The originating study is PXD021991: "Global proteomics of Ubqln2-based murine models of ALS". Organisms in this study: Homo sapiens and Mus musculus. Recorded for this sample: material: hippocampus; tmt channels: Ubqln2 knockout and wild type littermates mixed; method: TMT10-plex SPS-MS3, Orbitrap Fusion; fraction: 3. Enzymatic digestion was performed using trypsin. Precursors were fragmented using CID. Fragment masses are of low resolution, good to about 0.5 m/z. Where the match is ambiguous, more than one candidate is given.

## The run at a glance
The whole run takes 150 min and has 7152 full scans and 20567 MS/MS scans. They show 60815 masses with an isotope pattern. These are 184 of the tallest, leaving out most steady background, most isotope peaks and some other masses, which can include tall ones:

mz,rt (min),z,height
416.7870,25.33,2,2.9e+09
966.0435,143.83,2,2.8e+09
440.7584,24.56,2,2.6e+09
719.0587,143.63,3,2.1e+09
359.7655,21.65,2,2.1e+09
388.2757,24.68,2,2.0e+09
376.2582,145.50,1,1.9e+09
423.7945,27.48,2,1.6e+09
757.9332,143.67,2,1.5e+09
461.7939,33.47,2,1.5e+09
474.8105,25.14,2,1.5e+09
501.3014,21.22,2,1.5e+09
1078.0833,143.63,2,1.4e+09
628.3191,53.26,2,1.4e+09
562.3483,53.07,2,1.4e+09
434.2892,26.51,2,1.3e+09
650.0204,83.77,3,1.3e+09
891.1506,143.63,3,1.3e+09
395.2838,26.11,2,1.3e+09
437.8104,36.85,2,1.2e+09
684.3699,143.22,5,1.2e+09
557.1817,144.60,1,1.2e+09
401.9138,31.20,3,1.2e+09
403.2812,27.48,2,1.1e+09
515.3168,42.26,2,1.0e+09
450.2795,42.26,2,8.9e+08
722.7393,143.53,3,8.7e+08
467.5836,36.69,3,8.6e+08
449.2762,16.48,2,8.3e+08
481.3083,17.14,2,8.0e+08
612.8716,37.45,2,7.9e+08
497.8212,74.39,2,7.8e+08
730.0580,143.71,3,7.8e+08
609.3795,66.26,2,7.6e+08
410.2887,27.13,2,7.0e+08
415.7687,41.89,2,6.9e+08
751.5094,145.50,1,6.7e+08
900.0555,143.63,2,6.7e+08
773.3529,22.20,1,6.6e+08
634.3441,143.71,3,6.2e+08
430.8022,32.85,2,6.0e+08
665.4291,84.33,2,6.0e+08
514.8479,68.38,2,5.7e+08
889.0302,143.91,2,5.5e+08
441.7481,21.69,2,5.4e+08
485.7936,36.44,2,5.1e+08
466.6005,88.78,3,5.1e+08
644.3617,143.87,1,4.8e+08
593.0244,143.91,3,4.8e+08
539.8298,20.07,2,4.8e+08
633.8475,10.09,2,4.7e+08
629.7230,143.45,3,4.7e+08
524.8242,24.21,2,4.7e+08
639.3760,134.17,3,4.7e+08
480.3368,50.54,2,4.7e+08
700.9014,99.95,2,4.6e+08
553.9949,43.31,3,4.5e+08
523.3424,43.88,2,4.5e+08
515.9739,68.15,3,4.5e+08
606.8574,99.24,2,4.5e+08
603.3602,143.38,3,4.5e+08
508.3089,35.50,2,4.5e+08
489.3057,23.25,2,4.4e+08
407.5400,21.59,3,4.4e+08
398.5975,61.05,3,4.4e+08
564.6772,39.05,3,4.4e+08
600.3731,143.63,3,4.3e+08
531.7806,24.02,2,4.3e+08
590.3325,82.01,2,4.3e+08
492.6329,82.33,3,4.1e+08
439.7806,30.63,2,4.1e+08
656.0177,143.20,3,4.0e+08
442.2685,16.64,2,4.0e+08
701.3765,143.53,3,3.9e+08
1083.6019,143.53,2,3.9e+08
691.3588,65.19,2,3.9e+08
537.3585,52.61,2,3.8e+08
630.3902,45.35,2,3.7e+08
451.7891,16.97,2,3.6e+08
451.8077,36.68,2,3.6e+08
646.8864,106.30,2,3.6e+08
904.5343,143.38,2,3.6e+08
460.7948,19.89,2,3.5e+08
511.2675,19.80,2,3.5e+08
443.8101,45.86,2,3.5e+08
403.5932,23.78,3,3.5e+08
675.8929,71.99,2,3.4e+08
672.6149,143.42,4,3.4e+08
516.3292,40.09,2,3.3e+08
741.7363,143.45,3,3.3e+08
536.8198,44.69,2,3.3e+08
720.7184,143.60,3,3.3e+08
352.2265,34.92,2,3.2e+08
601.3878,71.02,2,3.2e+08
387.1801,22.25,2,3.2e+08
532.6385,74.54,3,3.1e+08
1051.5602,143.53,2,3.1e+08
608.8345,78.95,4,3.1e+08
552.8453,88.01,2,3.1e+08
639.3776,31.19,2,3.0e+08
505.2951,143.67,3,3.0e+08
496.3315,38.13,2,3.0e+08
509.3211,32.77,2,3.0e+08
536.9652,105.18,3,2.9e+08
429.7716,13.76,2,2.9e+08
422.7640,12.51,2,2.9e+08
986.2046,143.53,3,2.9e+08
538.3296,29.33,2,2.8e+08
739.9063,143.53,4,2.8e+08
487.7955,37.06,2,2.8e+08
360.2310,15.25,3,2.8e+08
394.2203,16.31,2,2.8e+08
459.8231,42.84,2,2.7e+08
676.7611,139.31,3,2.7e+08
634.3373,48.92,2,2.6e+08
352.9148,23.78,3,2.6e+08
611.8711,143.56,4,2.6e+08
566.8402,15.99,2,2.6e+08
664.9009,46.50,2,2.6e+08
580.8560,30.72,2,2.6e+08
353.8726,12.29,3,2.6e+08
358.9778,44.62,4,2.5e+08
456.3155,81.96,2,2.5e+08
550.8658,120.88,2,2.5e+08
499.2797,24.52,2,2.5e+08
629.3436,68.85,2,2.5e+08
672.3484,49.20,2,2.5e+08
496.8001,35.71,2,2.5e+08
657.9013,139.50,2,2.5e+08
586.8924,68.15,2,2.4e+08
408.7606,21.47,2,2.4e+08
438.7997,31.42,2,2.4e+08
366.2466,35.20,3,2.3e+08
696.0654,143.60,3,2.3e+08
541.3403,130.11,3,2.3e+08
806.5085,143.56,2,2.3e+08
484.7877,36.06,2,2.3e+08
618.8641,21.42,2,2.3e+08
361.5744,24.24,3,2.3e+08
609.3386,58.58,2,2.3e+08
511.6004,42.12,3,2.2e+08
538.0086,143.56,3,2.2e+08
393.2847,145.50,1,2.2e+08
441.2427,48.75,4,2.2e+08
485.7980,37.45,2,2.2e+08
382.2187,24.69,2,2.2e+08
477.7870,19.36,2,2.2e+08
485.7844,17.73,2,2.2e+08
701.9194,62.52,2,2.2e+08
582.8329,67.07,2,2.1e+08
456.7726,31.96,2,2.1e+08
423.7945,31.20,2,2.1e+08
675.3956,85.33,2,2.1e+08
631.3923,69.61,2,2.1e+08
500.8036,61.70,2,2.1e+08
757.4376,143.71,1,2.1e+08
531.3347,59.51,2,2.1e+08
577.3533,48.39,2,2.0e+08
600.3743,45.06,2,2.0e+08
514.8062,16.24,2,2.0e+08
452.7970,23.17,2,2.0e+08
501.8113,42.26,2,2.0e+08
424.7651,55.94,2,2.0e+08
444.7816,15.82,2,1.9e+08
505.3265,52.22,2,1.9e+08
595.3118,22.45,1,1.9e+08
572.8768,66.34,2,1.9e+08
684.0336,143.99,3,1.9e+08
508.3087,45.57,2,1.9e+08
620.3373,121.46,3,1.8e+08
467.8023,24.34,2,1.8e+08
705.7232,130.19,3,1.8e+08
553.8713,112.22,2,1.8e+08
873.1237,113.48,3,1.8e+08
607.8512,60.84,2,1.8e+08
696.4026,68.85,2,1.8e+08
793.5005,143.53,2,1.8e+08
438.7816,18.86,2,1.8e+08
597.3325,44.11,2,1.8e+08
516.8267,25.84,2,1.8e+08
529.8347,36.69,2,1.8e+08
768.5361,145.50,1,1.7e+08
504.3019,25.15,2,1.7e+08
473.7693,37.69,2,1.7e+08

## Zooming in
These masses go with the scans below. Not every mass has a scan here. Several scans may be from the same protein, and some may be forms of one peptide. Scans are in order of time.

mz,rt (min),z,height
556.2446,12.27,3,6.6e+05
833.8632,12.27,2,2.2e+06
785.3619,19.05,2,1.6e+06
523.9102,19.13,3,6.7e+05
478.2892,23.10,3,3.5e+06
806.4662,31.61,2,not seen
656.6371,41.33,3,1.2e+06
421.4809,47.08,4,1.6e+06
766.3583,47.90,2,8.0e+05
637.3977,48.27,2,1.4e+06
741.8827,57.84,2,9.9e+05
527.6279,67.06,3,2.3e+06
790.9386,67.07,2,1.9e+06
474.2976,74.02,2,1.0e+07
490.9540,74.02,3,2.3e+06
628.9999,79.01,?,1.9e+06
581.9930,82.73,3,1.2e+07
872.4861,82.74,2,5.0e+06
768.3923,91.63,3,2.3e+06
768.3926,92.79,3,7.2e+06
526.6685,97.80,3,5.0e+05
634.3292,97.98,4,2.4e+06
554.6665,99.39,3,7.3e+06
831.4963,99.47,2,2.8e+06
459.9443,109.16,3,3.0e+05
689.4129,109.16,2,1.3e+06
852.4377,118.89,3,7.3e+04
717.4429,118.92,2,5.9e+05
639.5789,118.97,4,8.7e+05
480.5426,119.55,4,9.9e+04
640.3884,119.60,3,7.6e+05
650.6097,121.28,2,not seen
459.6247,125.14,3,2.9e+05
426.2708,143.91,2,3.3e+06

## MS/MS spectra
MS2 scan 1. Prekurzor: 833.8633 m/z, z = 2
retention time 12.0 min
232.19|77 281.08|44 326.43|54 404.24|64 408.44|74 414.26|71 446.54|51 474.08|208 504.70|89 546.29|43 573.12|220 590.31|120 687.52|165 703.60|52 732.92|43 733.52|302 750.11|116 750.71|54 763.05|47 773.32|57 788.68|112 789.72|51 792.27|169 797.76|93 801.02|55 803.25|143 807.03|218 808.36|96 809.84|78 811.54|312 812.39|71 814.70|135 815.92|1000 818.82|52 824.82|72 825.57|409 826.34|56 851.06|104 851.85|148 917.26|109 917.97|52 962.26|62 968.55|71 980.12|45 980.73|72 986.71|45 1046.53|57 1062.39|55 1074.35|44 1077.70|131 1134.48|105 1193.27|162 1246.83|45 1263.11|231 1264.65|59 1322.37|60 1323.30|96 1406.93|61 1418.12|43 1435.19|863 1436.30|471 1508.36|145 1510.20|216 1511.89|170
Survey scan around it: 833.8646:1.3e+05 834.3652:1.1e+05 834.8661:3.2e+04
Ions assigned: 232.19: y2 | 404.24: y4 | 474.08: b2 | 573.12: b3 | 590.31: y6 | 750.11: y7 | 815.92: b5 | 824.82: parent-H2O++ | 825.57: parent-NH3++ | 851.06: y8 | 917.26: b6 | 962.26: y9-H2O | 980.12: y9 | 1134.48: b8 | 1193.27: y11 | 1322.37: y12 | 1435.19: b11 | 1436.30: b11 13C
Ranking:
* (+229.16)-DEVNETC(+57.02)GEGDGR	99%
Source protein: Arf-GAP with GTPase, ANK repeat and PH domain-containing protein 1 (Agap1, E9Q3K3)

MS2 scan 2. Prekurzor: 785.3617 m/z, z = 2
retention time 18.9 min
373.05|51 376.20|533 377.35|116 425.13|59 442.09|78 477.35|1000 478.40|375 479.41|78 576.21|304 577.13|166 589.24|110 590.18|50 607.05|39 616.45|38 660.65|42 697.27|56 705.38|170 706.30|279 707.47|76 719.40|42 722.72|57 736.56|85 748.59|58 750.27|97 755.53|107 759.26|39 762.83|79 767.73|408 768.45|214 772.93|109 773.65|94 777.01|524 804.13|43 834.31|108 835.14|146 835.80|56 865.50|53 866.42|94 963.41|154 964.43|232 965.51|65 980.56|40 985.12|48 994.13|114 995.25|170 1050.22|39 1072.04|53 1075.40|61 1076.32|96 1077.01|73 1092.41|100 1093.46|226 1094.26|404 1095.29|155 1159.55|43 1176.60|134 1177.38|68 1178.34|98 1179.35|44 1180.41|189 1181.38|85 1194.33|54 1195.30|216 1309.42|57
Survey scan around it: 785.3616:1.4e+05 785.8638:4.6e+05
Ions assigned: 373.05: b3-H2O | 376.20: y1 | 377.35: y1 13C | 477.35: y2 | 478.40: y2 13C | 576.21: y3 | 589.24: b5-H2O | 590.18: b5-H2O 13C | 607.05: b5 | 705.38: y4 | 834.31: y5 | 963.41: y6 | 994.13: b8 | 1092.41: y7 | 1093.46: b9 | 1194.33: b10
Ranking:
* C(+57.02)TESEEEEVTK(+229.16)	99%
Source protein: Ubiquitin carboxyl-terminal hydrolase 14 (Usp14, Q9JMA1)

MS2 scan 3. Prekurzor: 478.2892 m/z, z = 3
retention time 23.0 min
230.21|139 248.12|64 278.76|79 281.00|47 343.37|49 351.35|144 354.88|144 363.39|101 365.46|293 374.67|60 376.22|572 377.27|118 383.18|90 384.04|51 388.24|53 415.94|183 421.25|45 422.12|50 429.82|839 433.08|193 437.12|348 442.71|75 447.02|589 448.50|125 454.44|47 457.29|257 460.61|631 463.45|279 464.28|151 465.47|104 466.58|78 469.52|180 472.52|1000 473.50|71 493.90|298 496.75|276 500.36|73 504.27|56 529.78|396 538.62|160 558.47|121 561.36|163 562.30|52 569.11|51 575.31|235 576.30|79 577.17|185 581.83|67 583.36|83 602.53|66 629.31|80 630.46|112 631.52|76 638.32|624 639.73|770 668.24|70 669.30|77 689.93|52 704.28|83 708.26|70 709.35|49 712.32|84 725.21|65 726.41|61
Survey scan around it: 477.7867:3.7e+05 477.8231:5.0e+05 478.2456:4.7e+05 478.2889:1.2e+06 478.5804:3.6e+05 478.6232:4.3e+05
Ions assigned: 365.46: b4++ | 376.22: y1 | 377.27: y1 13C | 429.82: b5++ | 447.02: y2 | 472.52: parent-H2O+++ | 493.90: b6++ | 529.78: b7++ | 575.31: y3 | 576.30: y3 13C | 583.36: b3-NH3 | 704.28: y4
Ranking:
* (+229.16)-RLTEEQAK(+229.16)	90%
Source protein: Disks large homolog 2 (Dlg2, Q91XM9)

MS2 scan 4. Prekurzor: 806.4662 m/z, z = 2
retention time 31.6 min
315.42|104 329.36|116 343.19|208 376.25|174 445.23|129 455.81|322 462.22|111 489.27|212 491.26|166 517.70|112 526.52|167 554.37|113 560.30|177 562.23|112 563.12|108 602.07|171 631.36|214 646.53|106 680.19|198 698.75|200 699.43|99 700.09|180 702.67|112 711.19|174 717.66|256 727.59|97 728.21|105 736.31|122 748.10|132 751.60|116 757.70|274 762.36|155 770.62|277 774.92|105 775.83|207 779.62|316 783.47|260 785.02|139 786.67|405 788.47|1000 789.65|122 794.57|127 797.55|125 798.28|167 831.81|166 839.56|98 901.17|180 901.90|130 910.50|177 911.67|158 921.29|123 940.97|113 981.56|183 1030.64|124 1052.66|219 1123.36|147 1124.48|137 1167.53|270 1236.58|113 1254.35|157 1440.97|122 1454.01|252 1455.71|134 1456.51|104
Ions assigned: 376.25: y1 | 445.23: b3 | 455.81: b7++ | 489.27: y2 | 560.30: y3 | 631.36: y4 | 711.19: b5 | 797.55: parent-H2O++ | 910.50: b7 | 981.56: b8 | 1030.64: y8 | 1123.36: b10 | 1167.53: y9 | 1236.58: b11
Ranking:
* (+229.16)-GASHEQAAAALK(+229.16)	99%
Source protein: Disks large homolog 2 (Dlg2, Q91XM9)

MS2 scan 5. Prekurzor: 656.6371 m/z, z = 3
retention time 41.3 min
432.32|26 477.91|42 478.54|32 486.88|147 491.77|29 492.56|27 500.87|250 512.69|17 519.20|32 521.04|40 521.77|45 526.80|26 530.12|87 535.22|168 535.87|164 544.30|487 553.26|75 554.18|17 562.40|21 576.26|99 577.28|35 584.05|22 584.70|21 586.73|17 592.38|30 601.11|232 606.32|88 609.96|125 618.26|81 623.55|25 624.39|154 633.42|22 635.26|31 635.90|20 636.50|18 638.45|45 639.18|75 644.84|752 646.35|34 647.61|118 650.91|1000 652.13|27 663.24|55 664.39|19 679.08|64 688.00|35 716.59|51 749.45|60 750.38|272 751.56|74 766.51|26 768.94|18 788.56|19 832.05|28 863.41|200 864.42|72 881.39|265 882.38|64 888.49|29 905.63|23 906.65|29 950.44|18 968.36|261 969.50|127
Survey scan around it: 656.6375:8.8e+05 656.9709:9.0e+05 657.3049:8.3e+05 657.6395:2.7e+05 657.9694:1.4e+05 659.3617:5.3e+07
Ions assigned: 500.87: b6++ | 519.20: y5 | 544.30: b7++ | 553.26: y11++ | 576.26: y6 | 577.28: y6 13C | 609.96: b8++ | 618.26: b3 | 650.91: parent-H2O+++ | 663.24: y7 | 664.39: y7 13C | 749.45: b4 | 750.38: y8 | 751.56: y8 13C | 863.41: b5 or y9-H2O | 881.39: y9 | 882.38: y9 13C | 968.36: y10 | 969.50: y10 13C
Ranking:
* (+229.16)-EQMMNHSMSSGSGSLR	99%
Source protein: Disks large homolog 2 (Dlg2, Q91XM9)

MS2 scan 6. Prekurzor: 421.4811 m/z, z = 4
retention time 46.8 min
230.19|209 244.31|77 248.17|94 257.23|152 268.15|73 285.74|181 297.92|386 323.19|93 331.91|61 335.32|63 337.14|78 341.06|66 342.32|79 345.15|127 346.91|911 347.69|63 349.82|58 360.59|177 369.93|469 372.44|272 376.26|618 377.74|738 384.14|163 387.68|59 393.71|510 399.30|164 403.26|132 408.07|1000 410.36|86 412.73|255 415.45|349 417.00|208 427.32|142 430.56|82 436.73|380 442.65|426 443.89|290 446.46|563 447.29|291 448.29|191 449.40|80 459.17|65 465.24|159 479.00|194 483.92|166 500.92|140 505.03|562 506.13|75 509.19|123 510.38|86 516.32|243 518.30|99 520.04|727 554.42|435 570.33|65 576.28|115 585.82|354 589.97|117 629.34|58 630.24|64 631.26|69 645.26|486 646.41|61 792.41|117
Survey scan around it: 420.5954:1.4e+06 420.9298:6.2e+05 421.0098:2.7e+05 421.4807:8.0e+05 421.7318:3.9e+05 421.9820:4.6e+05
Ions assigned: 257.23: y2++ | 285.74: y3++ | 297.92: y6+++ | 342.32: y4++ | 345.15: b1 | 346.91: y7+++ | 376.26: y1 | 377.74: y5++ | 387.68: b5-H2O++ | 417.00: parent-H2O++++ | 436.73: b10+++ | 446.46: y6++ | 459.17: b2 | 465.24: b6++ | 500.92: b7++ | 516.32: b3 | 520.04: y7++ | 570.33: y3 | 585.82: b9++ | 645.26: b4 | 646.41: b4 13C | 792.41: b5
Ranking:
* (+229.16)-DNGEFHALGHK(+229.16)	99%
Source protein: Apoptosis-inducing factor 3 (Aifm3, Q3TY86)

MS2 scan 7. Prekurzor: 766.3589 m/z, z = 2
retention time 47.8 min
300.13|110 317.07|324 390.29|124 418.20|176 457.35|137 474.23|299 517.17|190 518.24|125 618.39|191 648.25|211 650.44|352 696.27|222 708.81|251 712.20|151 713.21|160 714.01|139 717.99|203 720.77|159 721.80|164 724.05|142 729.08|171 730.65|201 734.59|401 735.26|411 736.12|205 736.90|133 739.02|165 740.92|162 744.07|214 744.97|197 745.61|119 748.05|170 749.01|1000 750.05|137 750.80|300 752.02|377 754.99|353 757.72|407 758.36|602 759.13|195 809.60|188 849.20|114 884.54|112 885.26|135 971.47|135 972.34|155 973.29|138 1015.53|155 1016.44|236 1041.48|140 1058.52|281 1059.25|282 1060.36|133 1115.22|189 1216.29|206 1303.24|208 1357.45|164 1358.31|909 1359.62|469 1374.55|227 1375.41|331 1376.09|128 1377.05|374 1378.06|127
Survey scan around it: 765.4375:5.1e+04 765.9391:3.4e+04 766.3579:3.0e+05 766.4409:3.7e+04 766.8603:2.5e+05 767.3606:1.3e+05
Ions assigned: 317.07: b1 | 390.29: a2 | 418.20: b2 | 474.23: y4 | 517.17: b3 | 648.25: b4 | 724.05: y6 | 757.72: parent-H2O++ | 884.54: y7 | 971.47: b6 | 1015.53: y8 | 1058.52: b7 | 1357.45: b10
Ranking:
* (+229.16)-STVMC(+57.02)YSPSDR	90%
Source protein: Ankyrin repeat and LEM domain-containing protein 2 (Ankle2, Q6P1H6)

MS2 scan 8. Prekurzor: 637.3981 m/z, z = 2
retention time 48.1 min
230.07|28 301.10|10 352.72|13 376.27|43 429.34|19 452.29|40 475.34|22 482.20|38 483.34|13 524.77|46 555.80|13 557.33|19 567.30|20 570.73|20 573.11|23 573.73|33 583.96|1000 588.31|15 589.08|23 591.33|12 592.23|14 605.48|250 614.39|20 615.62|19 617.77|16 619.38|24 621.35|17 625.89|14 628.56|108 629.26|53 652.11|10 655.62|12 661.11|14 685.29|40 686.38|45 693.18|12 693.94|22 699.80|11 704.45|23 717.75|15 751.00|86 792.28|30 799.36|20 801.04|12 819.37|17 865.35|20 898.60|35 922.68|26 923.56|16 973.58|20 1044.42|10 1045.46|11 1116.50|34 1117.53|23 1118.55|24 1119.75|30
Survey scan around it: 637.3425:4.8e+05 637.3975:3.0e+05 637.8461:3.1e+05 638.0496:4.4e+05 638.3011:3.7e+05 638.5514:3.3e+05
Ions assigned: 376.27: y1 | 475.34: y2 | 628.56: parent-H2O++ | 686.38: b4 | 799.36: b5 | 898.60: b6
Ranking:
* (+229.16)-AQQELVK(+229.16)	90%
Source protein: Rho GTPase-activating protein 25 (Arhgap25, Q8BYW1)

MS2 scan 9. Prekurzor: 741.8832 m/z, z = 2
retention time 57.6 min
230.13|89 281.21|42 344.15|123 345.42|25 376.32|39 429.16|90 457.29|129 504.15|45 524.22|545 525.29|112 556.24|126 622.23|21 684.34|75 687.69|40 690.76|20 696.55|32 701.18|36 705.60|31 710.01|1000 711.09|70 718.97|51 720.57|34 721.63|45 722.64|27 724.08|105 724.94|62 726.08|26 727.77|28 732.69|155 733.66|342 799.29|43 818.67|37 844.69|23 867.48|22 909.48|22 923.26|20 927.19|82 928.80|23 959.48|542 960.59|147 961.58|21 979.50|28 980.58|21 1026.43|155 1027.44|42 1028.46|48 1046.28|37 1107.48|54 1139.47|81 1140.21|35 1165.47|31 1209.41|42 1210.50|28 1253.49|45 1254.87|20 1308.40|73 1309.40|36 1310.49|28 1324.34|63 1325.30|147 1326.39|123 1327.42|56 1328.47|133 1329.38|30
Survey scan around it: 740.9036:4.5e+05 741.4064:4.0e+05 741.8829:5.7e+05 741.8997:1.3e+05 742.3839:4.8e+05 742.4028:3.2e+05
Ions assigned: 344.15: b1 | 429.16: a2 | 457.29: b2 | 524.22: y4 | 525.29: y4 13C | 556.24: b3 | 622.23: y5-NH3 | 684.34: b4 | 732.69: parent-H2O++ | 733.66: parent-NH3++ | 799.29: y6 | 927.19: y7 | 959.48: b6 | 960.59: b6 13C | 1026.43: y8 | 1027.44: y8 13C | 1028.46: b7-H2O | 1139.47: y9 | 1209.41: b8 | 1210.50: b8 13C
Ranking:
* (+229.16)-NIVQC(+57.02)DSYVR	99%
Source protein: NFX1-type zinc finger-containing protein 1 (Znfx1, Q8R151)

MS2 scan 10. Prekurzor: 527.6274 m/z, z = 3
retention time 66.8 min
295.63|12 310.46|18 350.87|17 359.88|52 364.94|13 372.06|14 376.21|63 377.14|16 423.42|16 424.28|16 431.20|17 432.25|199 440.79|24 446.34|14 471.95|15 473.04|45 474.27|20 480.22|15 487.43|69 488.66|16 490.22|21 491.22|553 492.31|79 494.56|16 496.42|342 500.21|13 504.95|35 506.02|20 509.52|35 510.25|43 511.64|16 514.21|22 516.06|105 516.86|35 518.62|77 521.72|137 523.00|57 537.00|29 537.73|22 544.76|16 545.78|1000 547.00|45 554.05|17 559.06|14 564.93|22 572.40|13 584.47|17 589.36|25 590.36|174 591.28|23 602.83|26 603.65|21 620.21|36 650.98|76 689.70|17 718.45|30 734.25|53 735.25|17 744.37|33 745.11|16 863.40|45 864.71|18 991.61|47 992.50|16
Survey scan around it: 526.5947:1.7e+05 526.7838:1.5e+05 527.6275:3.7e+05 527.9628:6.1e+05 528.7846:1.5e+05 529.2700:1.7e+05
Ions assigned: 376.21: y1 | 377.14: y1 13C | 432.25: b6++ | 491.22: y2 | 492.31: y2 13C | 496.42: b7++ | 521.72: parent-H2O+++ | 545.78: b8++ | 590.36: y3 or y8++ | 620.21: b4 | 718.45: y4 | 734.25: b5 | 735.25: b5 13C | 863.40: b6 | 991.61: b7 | 992.50: b7 13C
Ranking:
* (+229.16)-ATAFNEQVDK(+229.16)	99%
Source protein: Replication protein A 70 kDa DNA-binding subunit (Rpa1, Q8VEE4)

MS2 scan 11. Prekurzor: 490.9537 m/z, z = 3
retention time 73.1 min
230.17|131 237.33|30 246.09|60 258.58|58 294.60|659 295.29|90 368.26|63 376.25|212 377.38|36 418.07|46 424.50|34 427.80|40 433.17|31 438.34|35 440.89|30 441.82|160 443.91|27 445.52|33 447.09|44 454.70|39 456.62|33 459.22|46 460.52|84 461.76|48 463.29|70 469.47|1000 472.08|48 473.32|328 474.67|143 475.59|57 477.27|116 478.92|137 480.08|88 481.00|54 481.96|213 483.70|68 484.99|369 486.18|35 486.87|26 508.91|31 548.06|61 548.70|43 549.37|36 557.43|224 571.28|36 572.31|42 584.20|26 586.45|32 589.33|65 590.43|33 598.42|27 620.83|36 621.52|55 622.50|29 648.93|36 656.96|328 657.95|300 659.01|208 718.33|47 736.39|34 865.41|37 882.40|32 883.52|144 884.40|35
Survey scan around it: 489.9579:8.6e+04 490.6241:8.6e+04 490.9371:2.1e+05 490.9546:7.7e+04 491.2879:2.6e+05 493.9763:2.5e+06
Ions assigned: 294.60: b3++ | 376.25: y1 | 377.38: y1 13C | 441.82: b5++ | 473.32: b2 | 484.99: parent-H2O+++ | 589.33: y3 | 590.43: y3 13C | 736.39: y4 | 882.40: b5 | 883.52: y5 | 884.40: y5 13C
Ranking:
* (+229.16)-RSDFFVNK(+229.16)	95%
Source protein: Probable E3 ubiquitin-protein ligase HERC4 (Herc4, Q6PAV2)

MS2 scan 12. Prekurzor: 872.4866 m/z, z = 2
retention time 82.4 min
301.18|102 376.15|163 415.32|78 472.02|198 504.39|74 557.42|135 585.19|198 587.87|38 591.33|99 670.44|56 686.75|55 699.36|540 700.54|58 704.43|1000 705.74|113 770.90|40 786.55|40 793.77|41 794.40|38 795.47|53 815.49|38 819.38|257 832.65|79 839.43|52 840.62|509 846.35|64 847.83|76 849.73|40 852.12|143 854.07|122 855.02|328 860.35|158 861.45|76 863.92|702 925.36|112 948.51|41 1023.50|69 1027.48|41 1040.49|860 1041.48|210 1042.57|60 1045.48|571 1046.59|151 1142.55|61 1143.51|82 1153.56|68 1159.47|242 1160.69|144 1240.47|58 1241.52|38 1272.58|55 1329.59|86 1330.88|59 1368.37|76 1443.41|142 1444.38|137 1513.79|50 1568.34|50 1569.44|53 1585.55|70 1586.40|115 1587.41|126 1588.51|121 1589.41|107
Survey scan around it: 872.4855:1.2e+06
Ions assigned: 301.18: b1 | 376.15: y1 | 415.32: b2 | 472.02: b3 | 504.39: y2 | 557.42: a4 | 585.19: b4 | 591.33: y3 | 699.36: b5 | 700.54: b5 13C | 704.43: y4 | 819.38: y5 | 925.36: b7 | 948.51: y6 | 1023.50: b8-NH3 | 1027.48: y7-H2O | 1040.49: b8 | 1041.48: b8 13C | 1045.48: y7 | 1046.59: y7 13C | 1142.55: y8-NH3 | 1153.56: b9 | 1159.47: y8 | 1240.47: b10 | 1241.52: b10 13C | 1272.58: y9 | 1329.59: y10 | 1443.41: y11 | 1444.38: y11 13C
Ranking:
* (+229.16)-ANGINPEDLSQK(+229.16)	99%
Source protein: Amyloid-beta A4 precursor protein-binding family A member 1 (Apba1, B2RUJ5) (or a close relative)

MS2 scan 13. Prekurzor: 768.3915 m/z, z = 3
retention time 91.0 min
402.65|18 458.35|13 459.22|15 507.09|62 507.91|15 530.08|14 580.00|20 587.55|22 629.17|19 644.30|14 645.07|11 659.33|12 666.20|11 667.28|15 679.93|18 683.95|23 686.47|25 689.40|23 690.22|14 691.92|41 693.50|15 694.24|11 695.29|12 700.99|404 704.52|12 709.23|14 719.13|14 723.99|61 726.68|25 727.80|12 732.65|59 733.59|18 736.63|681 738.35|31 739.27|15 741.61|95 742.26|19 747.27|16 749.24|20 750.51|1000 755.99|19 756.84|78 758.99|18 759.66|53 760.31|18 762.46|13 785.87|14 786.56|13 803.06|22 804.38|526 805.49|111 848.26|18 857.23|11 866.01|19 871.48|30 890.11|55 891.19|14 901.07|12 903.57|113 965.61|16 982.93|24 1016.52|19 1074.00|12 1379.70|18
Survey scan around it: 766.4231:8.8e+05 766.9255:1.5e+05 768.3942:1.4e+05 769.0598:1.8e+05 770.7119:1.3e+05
Ions assigned: 507.09: y4 | 507.91: y4 13C | 686.47: b5 | 689.40: y6-H2O | 691.92: b13-H2O++ | 700.99: b13++ | 741.61: b14-H2O++ | 750.51: b14++ | 804.38: y7 | 805.49: y7 13C | 871.48: b7 | 890.11: b17-H2O++ | 903.57: y8
Ranking:
* (+229.16)-ASANLGQGSGSQLVPTVC(+57.02)N(+0.98)GR	85%
* something else	15%
Source protein: Metabotropic glutamate receptor 2 (Grm2, Q14BI2)

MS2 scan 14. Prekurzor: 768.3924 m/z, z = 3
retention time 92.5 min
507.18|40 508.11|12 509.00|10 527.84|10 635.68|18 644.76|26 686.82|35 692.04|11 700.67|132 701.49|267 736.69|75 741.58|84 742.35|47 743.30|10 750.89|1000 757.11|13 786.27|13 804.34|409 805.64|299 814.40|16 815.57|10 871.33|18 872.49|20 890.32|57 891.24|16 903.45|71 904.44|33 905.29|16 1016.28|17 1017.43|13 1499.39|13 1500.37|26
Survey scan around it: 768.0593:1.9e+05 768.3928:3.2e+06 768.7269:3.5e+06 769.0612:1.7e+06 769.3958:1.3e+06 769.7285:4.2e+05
The same precursor as scan 13, but 2 min later. The peaks in common include that scan's b13++, b14++, y4, y7 and y8.
Ions assigned: 507.18: y4 | 508.11: y4 13C | 700.67: b13++ | 741.58: b14-H2O++ | 750.89: b14++ | 804.34: y7 | 903.45: y8 | 904.44: y8 13C
Ranking:
* (+229.16)-ASANLGQGSGSQLVPTVC(+57.02)N(+0.98)GR	85%
* something else	15%
Source protein: Metabotropic glutamate receptor 2 (Grm2, Q14BI2)

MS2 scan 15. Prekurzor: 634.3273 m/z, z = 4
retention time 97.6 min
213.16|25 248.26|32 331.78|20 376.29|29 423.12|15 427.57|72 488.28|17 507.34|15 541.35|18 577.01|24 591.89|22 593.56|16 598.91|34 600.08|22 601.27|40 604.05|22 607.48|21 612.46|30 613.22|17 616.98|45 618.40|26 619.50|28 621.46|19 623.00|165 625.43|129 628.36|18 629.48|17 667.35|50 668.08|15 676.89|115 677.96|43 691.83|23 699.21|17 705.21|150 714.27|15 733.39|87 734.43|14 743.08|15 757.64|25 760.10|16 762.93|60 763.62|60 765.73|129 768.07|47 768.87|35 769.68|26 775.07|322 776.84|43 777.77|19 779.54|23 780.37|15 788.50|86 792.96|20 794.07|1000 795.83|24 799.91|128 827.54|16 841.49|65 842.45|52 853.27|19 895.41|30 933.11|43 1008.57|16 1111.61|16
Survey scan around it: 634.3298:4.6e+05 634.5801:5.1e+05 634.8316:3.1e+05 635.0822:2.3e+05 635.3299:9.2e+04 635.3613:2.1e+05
Ions assigned: none
Ranking: unassigned

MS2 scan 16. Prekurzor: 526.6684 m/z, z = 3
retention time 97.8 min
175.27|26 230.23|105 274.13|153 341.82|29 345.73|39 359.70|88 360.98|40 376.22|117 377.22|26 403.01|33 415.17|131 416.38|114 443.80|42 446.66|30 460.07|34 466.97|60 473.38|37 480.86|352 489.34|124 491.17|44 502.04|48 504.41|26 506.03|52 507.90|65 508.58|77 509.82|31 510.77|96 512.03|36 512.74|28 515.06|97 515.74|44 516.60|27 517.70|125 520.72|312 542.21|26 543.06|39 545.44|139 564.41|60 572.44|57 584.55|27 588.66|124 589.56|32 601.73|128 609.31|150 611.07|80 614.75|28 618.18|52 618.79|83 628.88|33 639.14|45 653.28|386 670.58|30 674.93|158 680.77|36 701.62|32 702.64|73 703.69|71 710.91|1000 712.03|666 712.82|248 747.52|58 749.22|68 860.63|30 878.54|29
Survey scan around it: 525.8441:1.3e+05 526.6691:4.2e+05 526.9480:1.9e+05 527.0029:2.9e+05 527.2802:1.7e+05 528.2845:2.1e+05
Ions assigned: 359.70: b2++ | 376.22: y1 | 377.22: y1 13C | 480.86: b4++ | 489.34: y2 | 520.72: parent-H2O+++ | 545.44: b5++ | 601.73: b6++ | 609.31: y6++ | 747.52: y4 | 860.63: y5
Ranking:
* (+229.16)-MK(+229.16)LEEIK(+229.16)	85%
* something else	15%
Source protein: Intermembrane lipid transfer protein VPS13C (Vps13c, Q8BX70) (or a close relative)

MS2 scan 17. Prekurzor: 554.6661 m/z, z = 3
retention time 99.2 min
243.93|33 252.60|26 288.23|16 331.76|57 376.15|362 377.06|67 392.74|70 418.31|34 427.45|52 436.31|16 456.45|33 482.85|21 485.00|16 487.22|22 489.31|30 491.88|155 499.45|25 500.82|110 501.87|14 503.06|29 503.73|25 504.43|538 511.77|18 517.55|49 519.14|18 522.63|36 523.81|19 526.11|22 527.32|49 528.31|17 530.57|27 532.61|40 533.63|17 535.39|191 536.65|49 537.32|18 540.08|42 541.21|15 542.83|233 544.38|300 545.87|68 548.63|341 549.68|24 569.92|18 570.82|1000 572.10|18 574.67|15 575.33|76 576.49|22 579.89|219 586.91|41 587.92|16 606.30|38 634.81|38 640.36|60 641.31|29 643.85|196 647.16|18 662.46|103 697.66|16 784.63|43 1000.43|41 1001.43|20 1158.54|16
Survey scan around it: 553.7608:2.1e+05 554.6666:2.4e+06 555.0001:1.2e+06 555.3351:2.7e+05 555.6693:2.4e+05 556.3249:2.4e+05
Ions assigned: 252.60: y2++ | 331.76: y4++ | 376.15: y1 | 377.06: y1 13C | 392.74: b6++ | 456.45: b2 | 487.22: y2-NH3 | 491.88: b8-H2O++ | 499.45: a3 | 500.82: b8++ | 504.43: y2 | 527.32: b3 | 528.31: b3 13C | 535.39: b9-H2O++ | 544.38: b9++ | 548.63: parent-H2O+++ | 570.82: b10-H2O++ | 575.33: y3 | 576.49: y3 13C | 579.89: b10++ | 640.36: b4 | 641.31: b4 13C | 643.85: b11++ | 662.46: y4 | 784.63: b6 | 1000.43: b8 | 1001.43: b8 13C
Ranking:
* (+229.16)-LIAIGSSESAQK(+229.16)	99%
Source protein: N(G),N(G)-dimethylarginine dimethylaminohydrolase 1 (Ddah1, Q9CWS0)

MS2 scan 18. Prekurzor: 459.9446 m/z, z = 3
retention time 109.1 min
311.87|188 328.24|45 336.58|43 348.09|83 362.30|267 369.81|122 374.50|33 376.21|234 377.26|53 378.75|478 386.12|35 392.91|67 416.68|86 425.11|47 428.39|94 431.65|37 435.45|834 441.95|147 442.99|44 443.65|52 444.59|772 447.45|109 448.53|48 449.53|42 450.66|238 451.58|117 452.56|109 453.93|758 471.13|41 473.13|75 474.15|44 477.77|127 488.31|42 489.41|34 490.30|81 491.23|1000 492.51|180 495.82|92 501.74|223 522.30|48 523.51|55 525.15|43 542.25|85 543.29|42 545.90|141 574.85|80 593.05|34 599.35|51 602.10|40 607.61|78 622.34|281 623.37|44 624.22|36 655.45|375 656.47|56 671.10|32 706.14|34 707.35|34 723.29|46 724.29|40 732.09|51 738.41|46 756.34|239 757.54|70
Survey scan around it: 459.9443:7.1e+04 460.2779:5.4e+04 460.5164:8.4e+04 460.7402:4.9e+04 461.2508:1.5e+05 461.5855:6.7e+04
Ions assigned: 311.87: y3++ | 362.30: y4++ | 369.81: b6-H2O++ | 376.21: y1 | 377.26: y1 13C | 378.75: b6++ | 435.45: b7-H2O++ | 444.59: b7++ | 491.23: y2 | 501.74: b8++ | 542.25: b4 | 622.34: y3 | 623.37: y3 13C | 655.45: b5 | 656.47: b5 13C | 723.29: y4 | 756.34: b6 | 757.54: b6 13C
Ranking:
* (+229.16)-GLAAITMDK(+229.16)	99%
Source protein: Intermembrane lipid transfer protein VPS13C (Vps13c, Q8BX70)

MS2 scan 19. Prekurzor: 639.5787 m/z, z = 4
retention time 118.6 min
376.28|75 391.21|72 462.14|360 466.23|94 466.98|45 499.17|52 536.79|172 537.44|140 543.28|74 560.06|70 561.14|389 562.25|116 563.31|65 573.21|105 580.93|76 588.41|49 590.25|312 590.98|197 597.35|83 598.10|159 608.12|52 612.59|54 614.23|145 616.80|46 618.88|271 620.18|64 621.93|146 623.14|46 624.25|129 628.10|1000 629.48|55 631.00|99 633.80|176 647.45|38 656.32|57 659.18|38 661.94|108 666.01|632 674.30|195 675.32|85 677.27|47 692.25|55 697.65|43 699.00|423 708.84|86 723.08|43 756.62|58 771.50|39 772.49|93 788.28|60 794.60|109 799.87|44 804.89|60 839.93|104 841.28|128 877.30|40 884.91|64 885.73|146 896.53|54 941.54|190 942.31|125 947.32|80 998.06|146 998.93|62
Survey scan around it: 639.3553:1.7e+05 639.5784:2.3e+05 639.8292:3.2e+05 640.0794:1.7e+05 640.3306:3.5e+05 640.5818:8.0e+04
Ions assigned: 391.21: y3 | 462.14: y4 | 543.28: y5-H2O | 561.14: y5 | 562.25: y5 13C | 573.21: b3 | 590.25: b13+++ | 628.10: b14+++ | 656.32: y6-H2O | 661.94: y17+++ | 666.01: b15+++ | 674.30: y6 | 675.32: y6 13C | 699.00: b10++ | 772.49: y13++ | 794.60: b19+++ | 804.89: b12++ | 841.28: y14++ | 884.91: b13++ | 941.54: b14++ | 998.06: b15++
Ranking:
* (+229.16)-LTEAC(+57.02)AHLRDPDC(+57.02)LLVATDR	99%
Source protein: Chronophin (Pdxp, P60487)

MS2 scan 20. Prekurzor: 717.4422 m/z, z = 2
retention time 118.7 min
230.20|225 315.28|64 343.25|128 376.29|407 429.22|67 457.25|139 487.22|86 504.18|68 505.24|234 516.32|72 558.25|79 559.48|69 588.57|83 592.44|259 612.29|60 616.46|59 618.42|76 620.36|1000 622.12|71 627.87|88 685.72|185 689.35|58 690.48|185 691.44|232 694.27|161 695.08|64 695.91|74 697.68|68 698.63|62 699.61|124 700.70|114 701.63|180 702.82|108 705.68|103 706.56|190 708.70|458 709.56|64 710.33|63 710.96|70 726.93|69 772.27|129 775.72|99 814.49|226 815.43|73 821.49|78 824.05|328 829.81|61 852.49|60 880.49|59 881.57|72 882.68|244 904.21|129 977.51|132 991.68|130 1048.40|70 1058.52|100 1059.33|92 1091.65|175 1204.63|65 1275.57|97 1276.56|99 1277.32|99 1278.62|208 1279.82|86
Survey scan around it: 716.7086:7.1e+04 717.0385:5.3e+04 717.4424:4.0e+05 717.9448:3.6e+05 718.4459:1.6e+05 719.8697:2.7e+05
Ions assigned: 315.28: a1 | 343.25: b1 | 376.29: y1 | 429.22: a2 | 457.25: b2 | 487.22: y2-H2O | 505.24: y2 | 592.44: a3 | 618.42: y3 | 620.36: b3 | 691.44: a4 | 708.70: parent-H2O++ | 814.49: y5 | 815.43: y5 13C | 977.51: y6 | 1058.52: b7 | 1091.65: y7
Ranking:
* (+229.16)-LNYVPLEK(+229.16)	80%
* something else	20%
Source protein: Probable ATP-dependent RNA helicase DDX46 (Ddx46, Q569Z5), if the peptide is right

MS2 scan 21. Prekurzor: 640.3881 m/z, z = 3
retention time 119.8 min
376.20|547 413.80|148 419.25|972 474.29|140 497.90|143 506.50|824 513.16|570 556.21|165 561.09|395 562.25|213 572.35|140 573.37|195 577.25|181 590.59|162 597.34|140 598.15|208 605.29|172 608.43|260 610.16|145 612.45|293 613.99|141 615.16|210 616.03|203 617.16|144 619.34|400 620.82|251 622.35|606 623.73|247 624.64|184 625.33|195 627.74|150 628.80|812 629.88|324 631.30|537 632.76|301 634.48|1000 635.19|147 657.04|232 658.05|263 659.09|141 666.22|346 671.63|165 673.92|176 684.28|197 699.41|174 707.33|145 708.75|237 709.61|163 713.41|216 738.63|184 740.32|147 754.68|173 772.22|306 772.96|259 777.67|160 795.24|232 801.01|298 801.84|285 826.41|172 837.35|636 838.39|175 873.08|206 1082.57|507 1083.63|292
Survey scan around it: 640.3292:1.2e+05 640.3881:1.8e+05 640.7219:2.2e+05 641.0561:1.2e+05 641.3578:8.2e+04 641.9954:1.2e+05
Ions assigned: 376.20: y1 | 419.25: y6++ | 506.50: b7++ | 513.16: y2 | 590.59: b9++ | 612.45: y3 | 619.34: b10++ | 634.48: parent-H2O+++ | 713.41: b4 | 740.32: y5 | 772.22: b13++ | 826.41: b5 | 837.35: y6 | 838.39: y6 13C | 1082.57: b8 | 1083.63: b8 13C
Ranking:
* (+229.16)-LLEQLQGAPGAVHK(+229.16)	99%
Source protein: mRNA-decapping enzyme 1B (Dcp1b, Q3U564)

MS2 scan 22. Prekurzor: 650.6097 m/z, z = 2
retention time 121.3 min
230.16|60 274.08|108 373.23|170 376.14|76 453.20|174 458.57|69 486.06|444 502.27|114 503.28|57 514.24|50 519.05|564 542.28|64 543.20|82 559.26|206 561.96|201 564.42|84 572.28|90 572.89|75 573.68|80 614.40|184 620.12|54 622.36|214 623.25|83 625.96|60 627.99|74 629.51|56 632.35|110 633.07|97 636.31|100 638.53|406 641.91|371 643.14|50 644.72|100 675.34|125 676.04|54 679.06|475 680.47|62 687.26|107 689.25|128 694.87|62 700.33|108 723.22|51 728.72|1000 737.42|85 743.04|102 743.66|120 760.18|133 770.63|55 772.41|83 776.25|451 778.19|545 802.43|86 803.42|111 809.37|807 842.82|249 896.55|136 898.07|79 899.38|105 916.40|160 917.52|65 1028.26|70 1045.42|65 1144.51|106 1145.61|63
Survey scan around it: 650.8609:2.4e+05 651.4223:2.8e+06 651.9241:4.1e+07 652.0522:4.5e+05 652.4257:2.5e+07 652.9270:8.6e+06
Ions assigned: none
Ranking: unassigned

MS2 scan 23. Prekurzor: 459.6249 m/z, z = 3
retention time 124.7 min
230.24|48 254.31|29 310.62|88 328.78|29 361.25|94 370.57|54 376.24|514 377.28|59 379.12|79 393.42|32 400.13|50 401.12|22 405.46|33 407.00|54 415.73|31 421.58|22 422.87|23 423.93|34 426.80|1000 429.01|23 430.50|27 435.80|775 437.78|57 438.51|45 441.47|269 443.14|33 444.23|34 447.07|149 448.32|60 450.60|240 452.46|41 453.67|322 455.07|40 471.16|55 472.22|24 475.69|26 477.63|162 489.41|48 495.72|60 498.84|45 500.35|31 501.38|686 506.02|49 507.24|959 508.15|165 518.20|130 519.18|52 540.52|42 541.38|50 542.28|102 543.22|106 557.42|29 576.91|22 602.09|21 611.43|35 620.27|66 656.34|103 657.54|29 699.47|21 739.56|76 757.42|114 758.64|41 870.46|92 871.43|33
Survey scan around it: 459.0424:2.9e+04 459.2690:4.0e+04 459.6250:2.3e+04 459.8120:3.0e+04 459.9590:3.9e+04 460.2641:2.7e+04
Ions assigned: 310.62: y3++ | 361.25: y4++ | 376.24: y1 | 377.28: y1 13C | 426.80: b6-H2O++ | 435.80: b6++ | 453.67: parent-H2O+++ | 501.38: b7++ | 507.24: y2 | 508.15: y2 13C | 557.42: b3 | 620.27: y3 | 656.34: b4 | 757.42: b5 | 870.46: b6 | 871.43: b6 13C
Ranking:
* (+229.16)-EVVVTLMK(+229.16)	95%
Source protein: Intermembrane lipid transfer protein VPS13C (Vps13c, Q8BX70)

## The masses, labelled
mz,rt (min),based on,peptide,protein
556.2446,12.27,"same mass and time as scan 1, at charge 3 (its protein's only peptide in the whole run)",(+229.16)-DEVNETC(+57.02)GEGDGR,Agap1 (rests on one peptide)
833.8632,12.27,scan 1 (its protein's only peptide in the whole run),(+229.16)-DEVNETC(+57.02)GEGDGR,Agap1 (rests on one peptide)
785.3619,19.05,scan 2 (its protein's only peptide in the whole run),C(+57.02)TESEEEEVTK(+229.16),Usp14 (rests on one peptide)
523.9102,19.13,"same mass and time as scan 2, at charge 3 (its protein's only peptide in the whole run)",C(+57.02)TESEEEEVTK(+229.16),Usp14 (rests on one peptide)
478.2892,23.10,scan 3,(+229.16)-RLTEEQAK(+229.16),Dlg2
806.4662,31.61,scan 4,(+229.16)-GASHEQAAAALK(+229.16),Dlg2
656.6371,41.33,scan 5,(+229.16)-EQMMNHSMSSGSGSLR,Dlg2
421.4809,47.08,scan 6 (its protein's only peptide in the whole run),(+229.16)-DNGEFHALGHK(+229.16),Aifm3 (rests on one peptide)
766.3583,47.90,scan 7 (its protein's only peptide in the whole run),(+229.16)-STVMC(+57.02)YSPSDR,Ankle2 (rests on one peptide)
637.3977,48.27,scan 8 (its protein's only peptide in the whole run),(+229.16)-AQQELVK(+229.16),Arhgap25 (rests on one peptide)
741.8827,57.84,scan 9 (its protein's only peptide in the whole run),(+229.16)-NIVQC(+57.02)DSYVR,Znfx1 (rests on one peptide)
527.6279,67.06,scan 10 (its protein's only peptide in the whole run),(+229.16)-ATAFNEQVDK(+229.16),Rpa1 (rests on one peptide)
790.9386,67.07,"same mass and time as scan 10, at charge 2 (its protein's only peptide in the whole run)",(+229.16)-ATAFNEQVDK(+229.16),Rpa1 (rests on one peptide)
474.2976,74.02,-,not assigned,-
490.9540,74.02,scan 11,(+229.16)-RSDFFVNK(+229.16),Herc4
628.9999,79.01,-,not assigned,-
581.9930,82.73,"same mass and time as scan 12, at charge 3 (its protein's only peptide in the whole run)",(+229.16)-ANGINPEDLSQK(+229.16),Apba1 (or a close relative) (rests on one peptide)
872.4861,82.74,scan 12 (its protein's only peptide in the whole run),(+229.16)-ANGINPEDLSQK(+229.16),Apba1 (or a close relative) (rests on one peptide)
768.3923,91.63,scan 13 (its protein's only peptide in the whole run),(+229.16)-ASANLGQGSGSQLVPTVC(+57.02)N(+0.98)GR,Grm2 (rests on one peptide)
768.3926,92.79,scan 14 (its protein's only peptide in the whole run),(+229.16)-ASANLGQGSGSQLVPTVC(+57.02)N(+0.98)GR,Grm2 (rests on one peptide)
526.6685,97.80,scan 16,(+229.16)-MK(+229.16)LEEIK(+229.16),Vps13c (or a close relative)
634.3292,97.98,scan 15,not assigned,-
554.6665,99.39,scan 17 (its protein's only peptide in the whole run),(+229.16)-LIAIGSSESAQK(+229.16),Ddah1 (rests on one peptide)
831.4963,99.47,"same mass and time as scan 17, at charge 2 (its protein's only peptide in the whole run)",(+229.16)-LIAIGSSESAQK(+229.16),Ddah1 (rests on one peptide)
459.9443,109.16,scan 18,(+229.16)-GLAAITMDK(+229.16),Vps13c
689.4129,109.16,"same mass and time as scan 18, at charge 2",(+229.16)-GLAAITMDK(+229.16),Vps13c
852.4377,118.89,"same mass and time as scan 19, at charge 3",(+229.16)-LTEAC(+57.02)AHLRDPDC(+57.02)LLVATDR,Pdxp
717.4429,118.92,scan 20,(+229.16)-LNYVPLEK(+229.16) (uncertain),"Ddx46, if the peptide is right"
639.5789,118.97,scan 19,(+229.16)-LTEAC(+57.02)AHLRDPDC(+57.02)LLVATDR,Pdxp
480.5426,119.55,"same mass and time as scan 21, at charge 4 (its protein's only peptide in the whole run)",(+229.16)-LLEQLQGAPGAVHK(+229.16),Dcp1b (rests on one peptide)
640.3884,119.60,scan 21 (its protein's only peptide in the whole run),(+229.16)-LLEQLQGAPGAVHK(+229.16),Dcp1b (rests on one peptide)
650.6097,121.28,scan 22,not assigned,-
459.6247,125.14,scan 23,(+229.16)-EVVVTLMK(+229.16),Vps13c
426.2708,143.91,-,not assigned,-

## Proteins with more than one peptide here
- Scans 3, 4 and 5: 3 peptides of Disks large homolog 2 (Dlg2, Q91XM9). These scans cover residues 477-488, 517-532 and 792-799 of its 852 residues.
- Scans 16, 18 and 23: 3 peptides of Intermembrane lipid transfer protein VPS13C (Vps13c, Q8BX70). These scans cover residues 664-670, 1431-1438 and 3483-3491 of its 3748 residues. 1 of the peptides could also come from a close relative.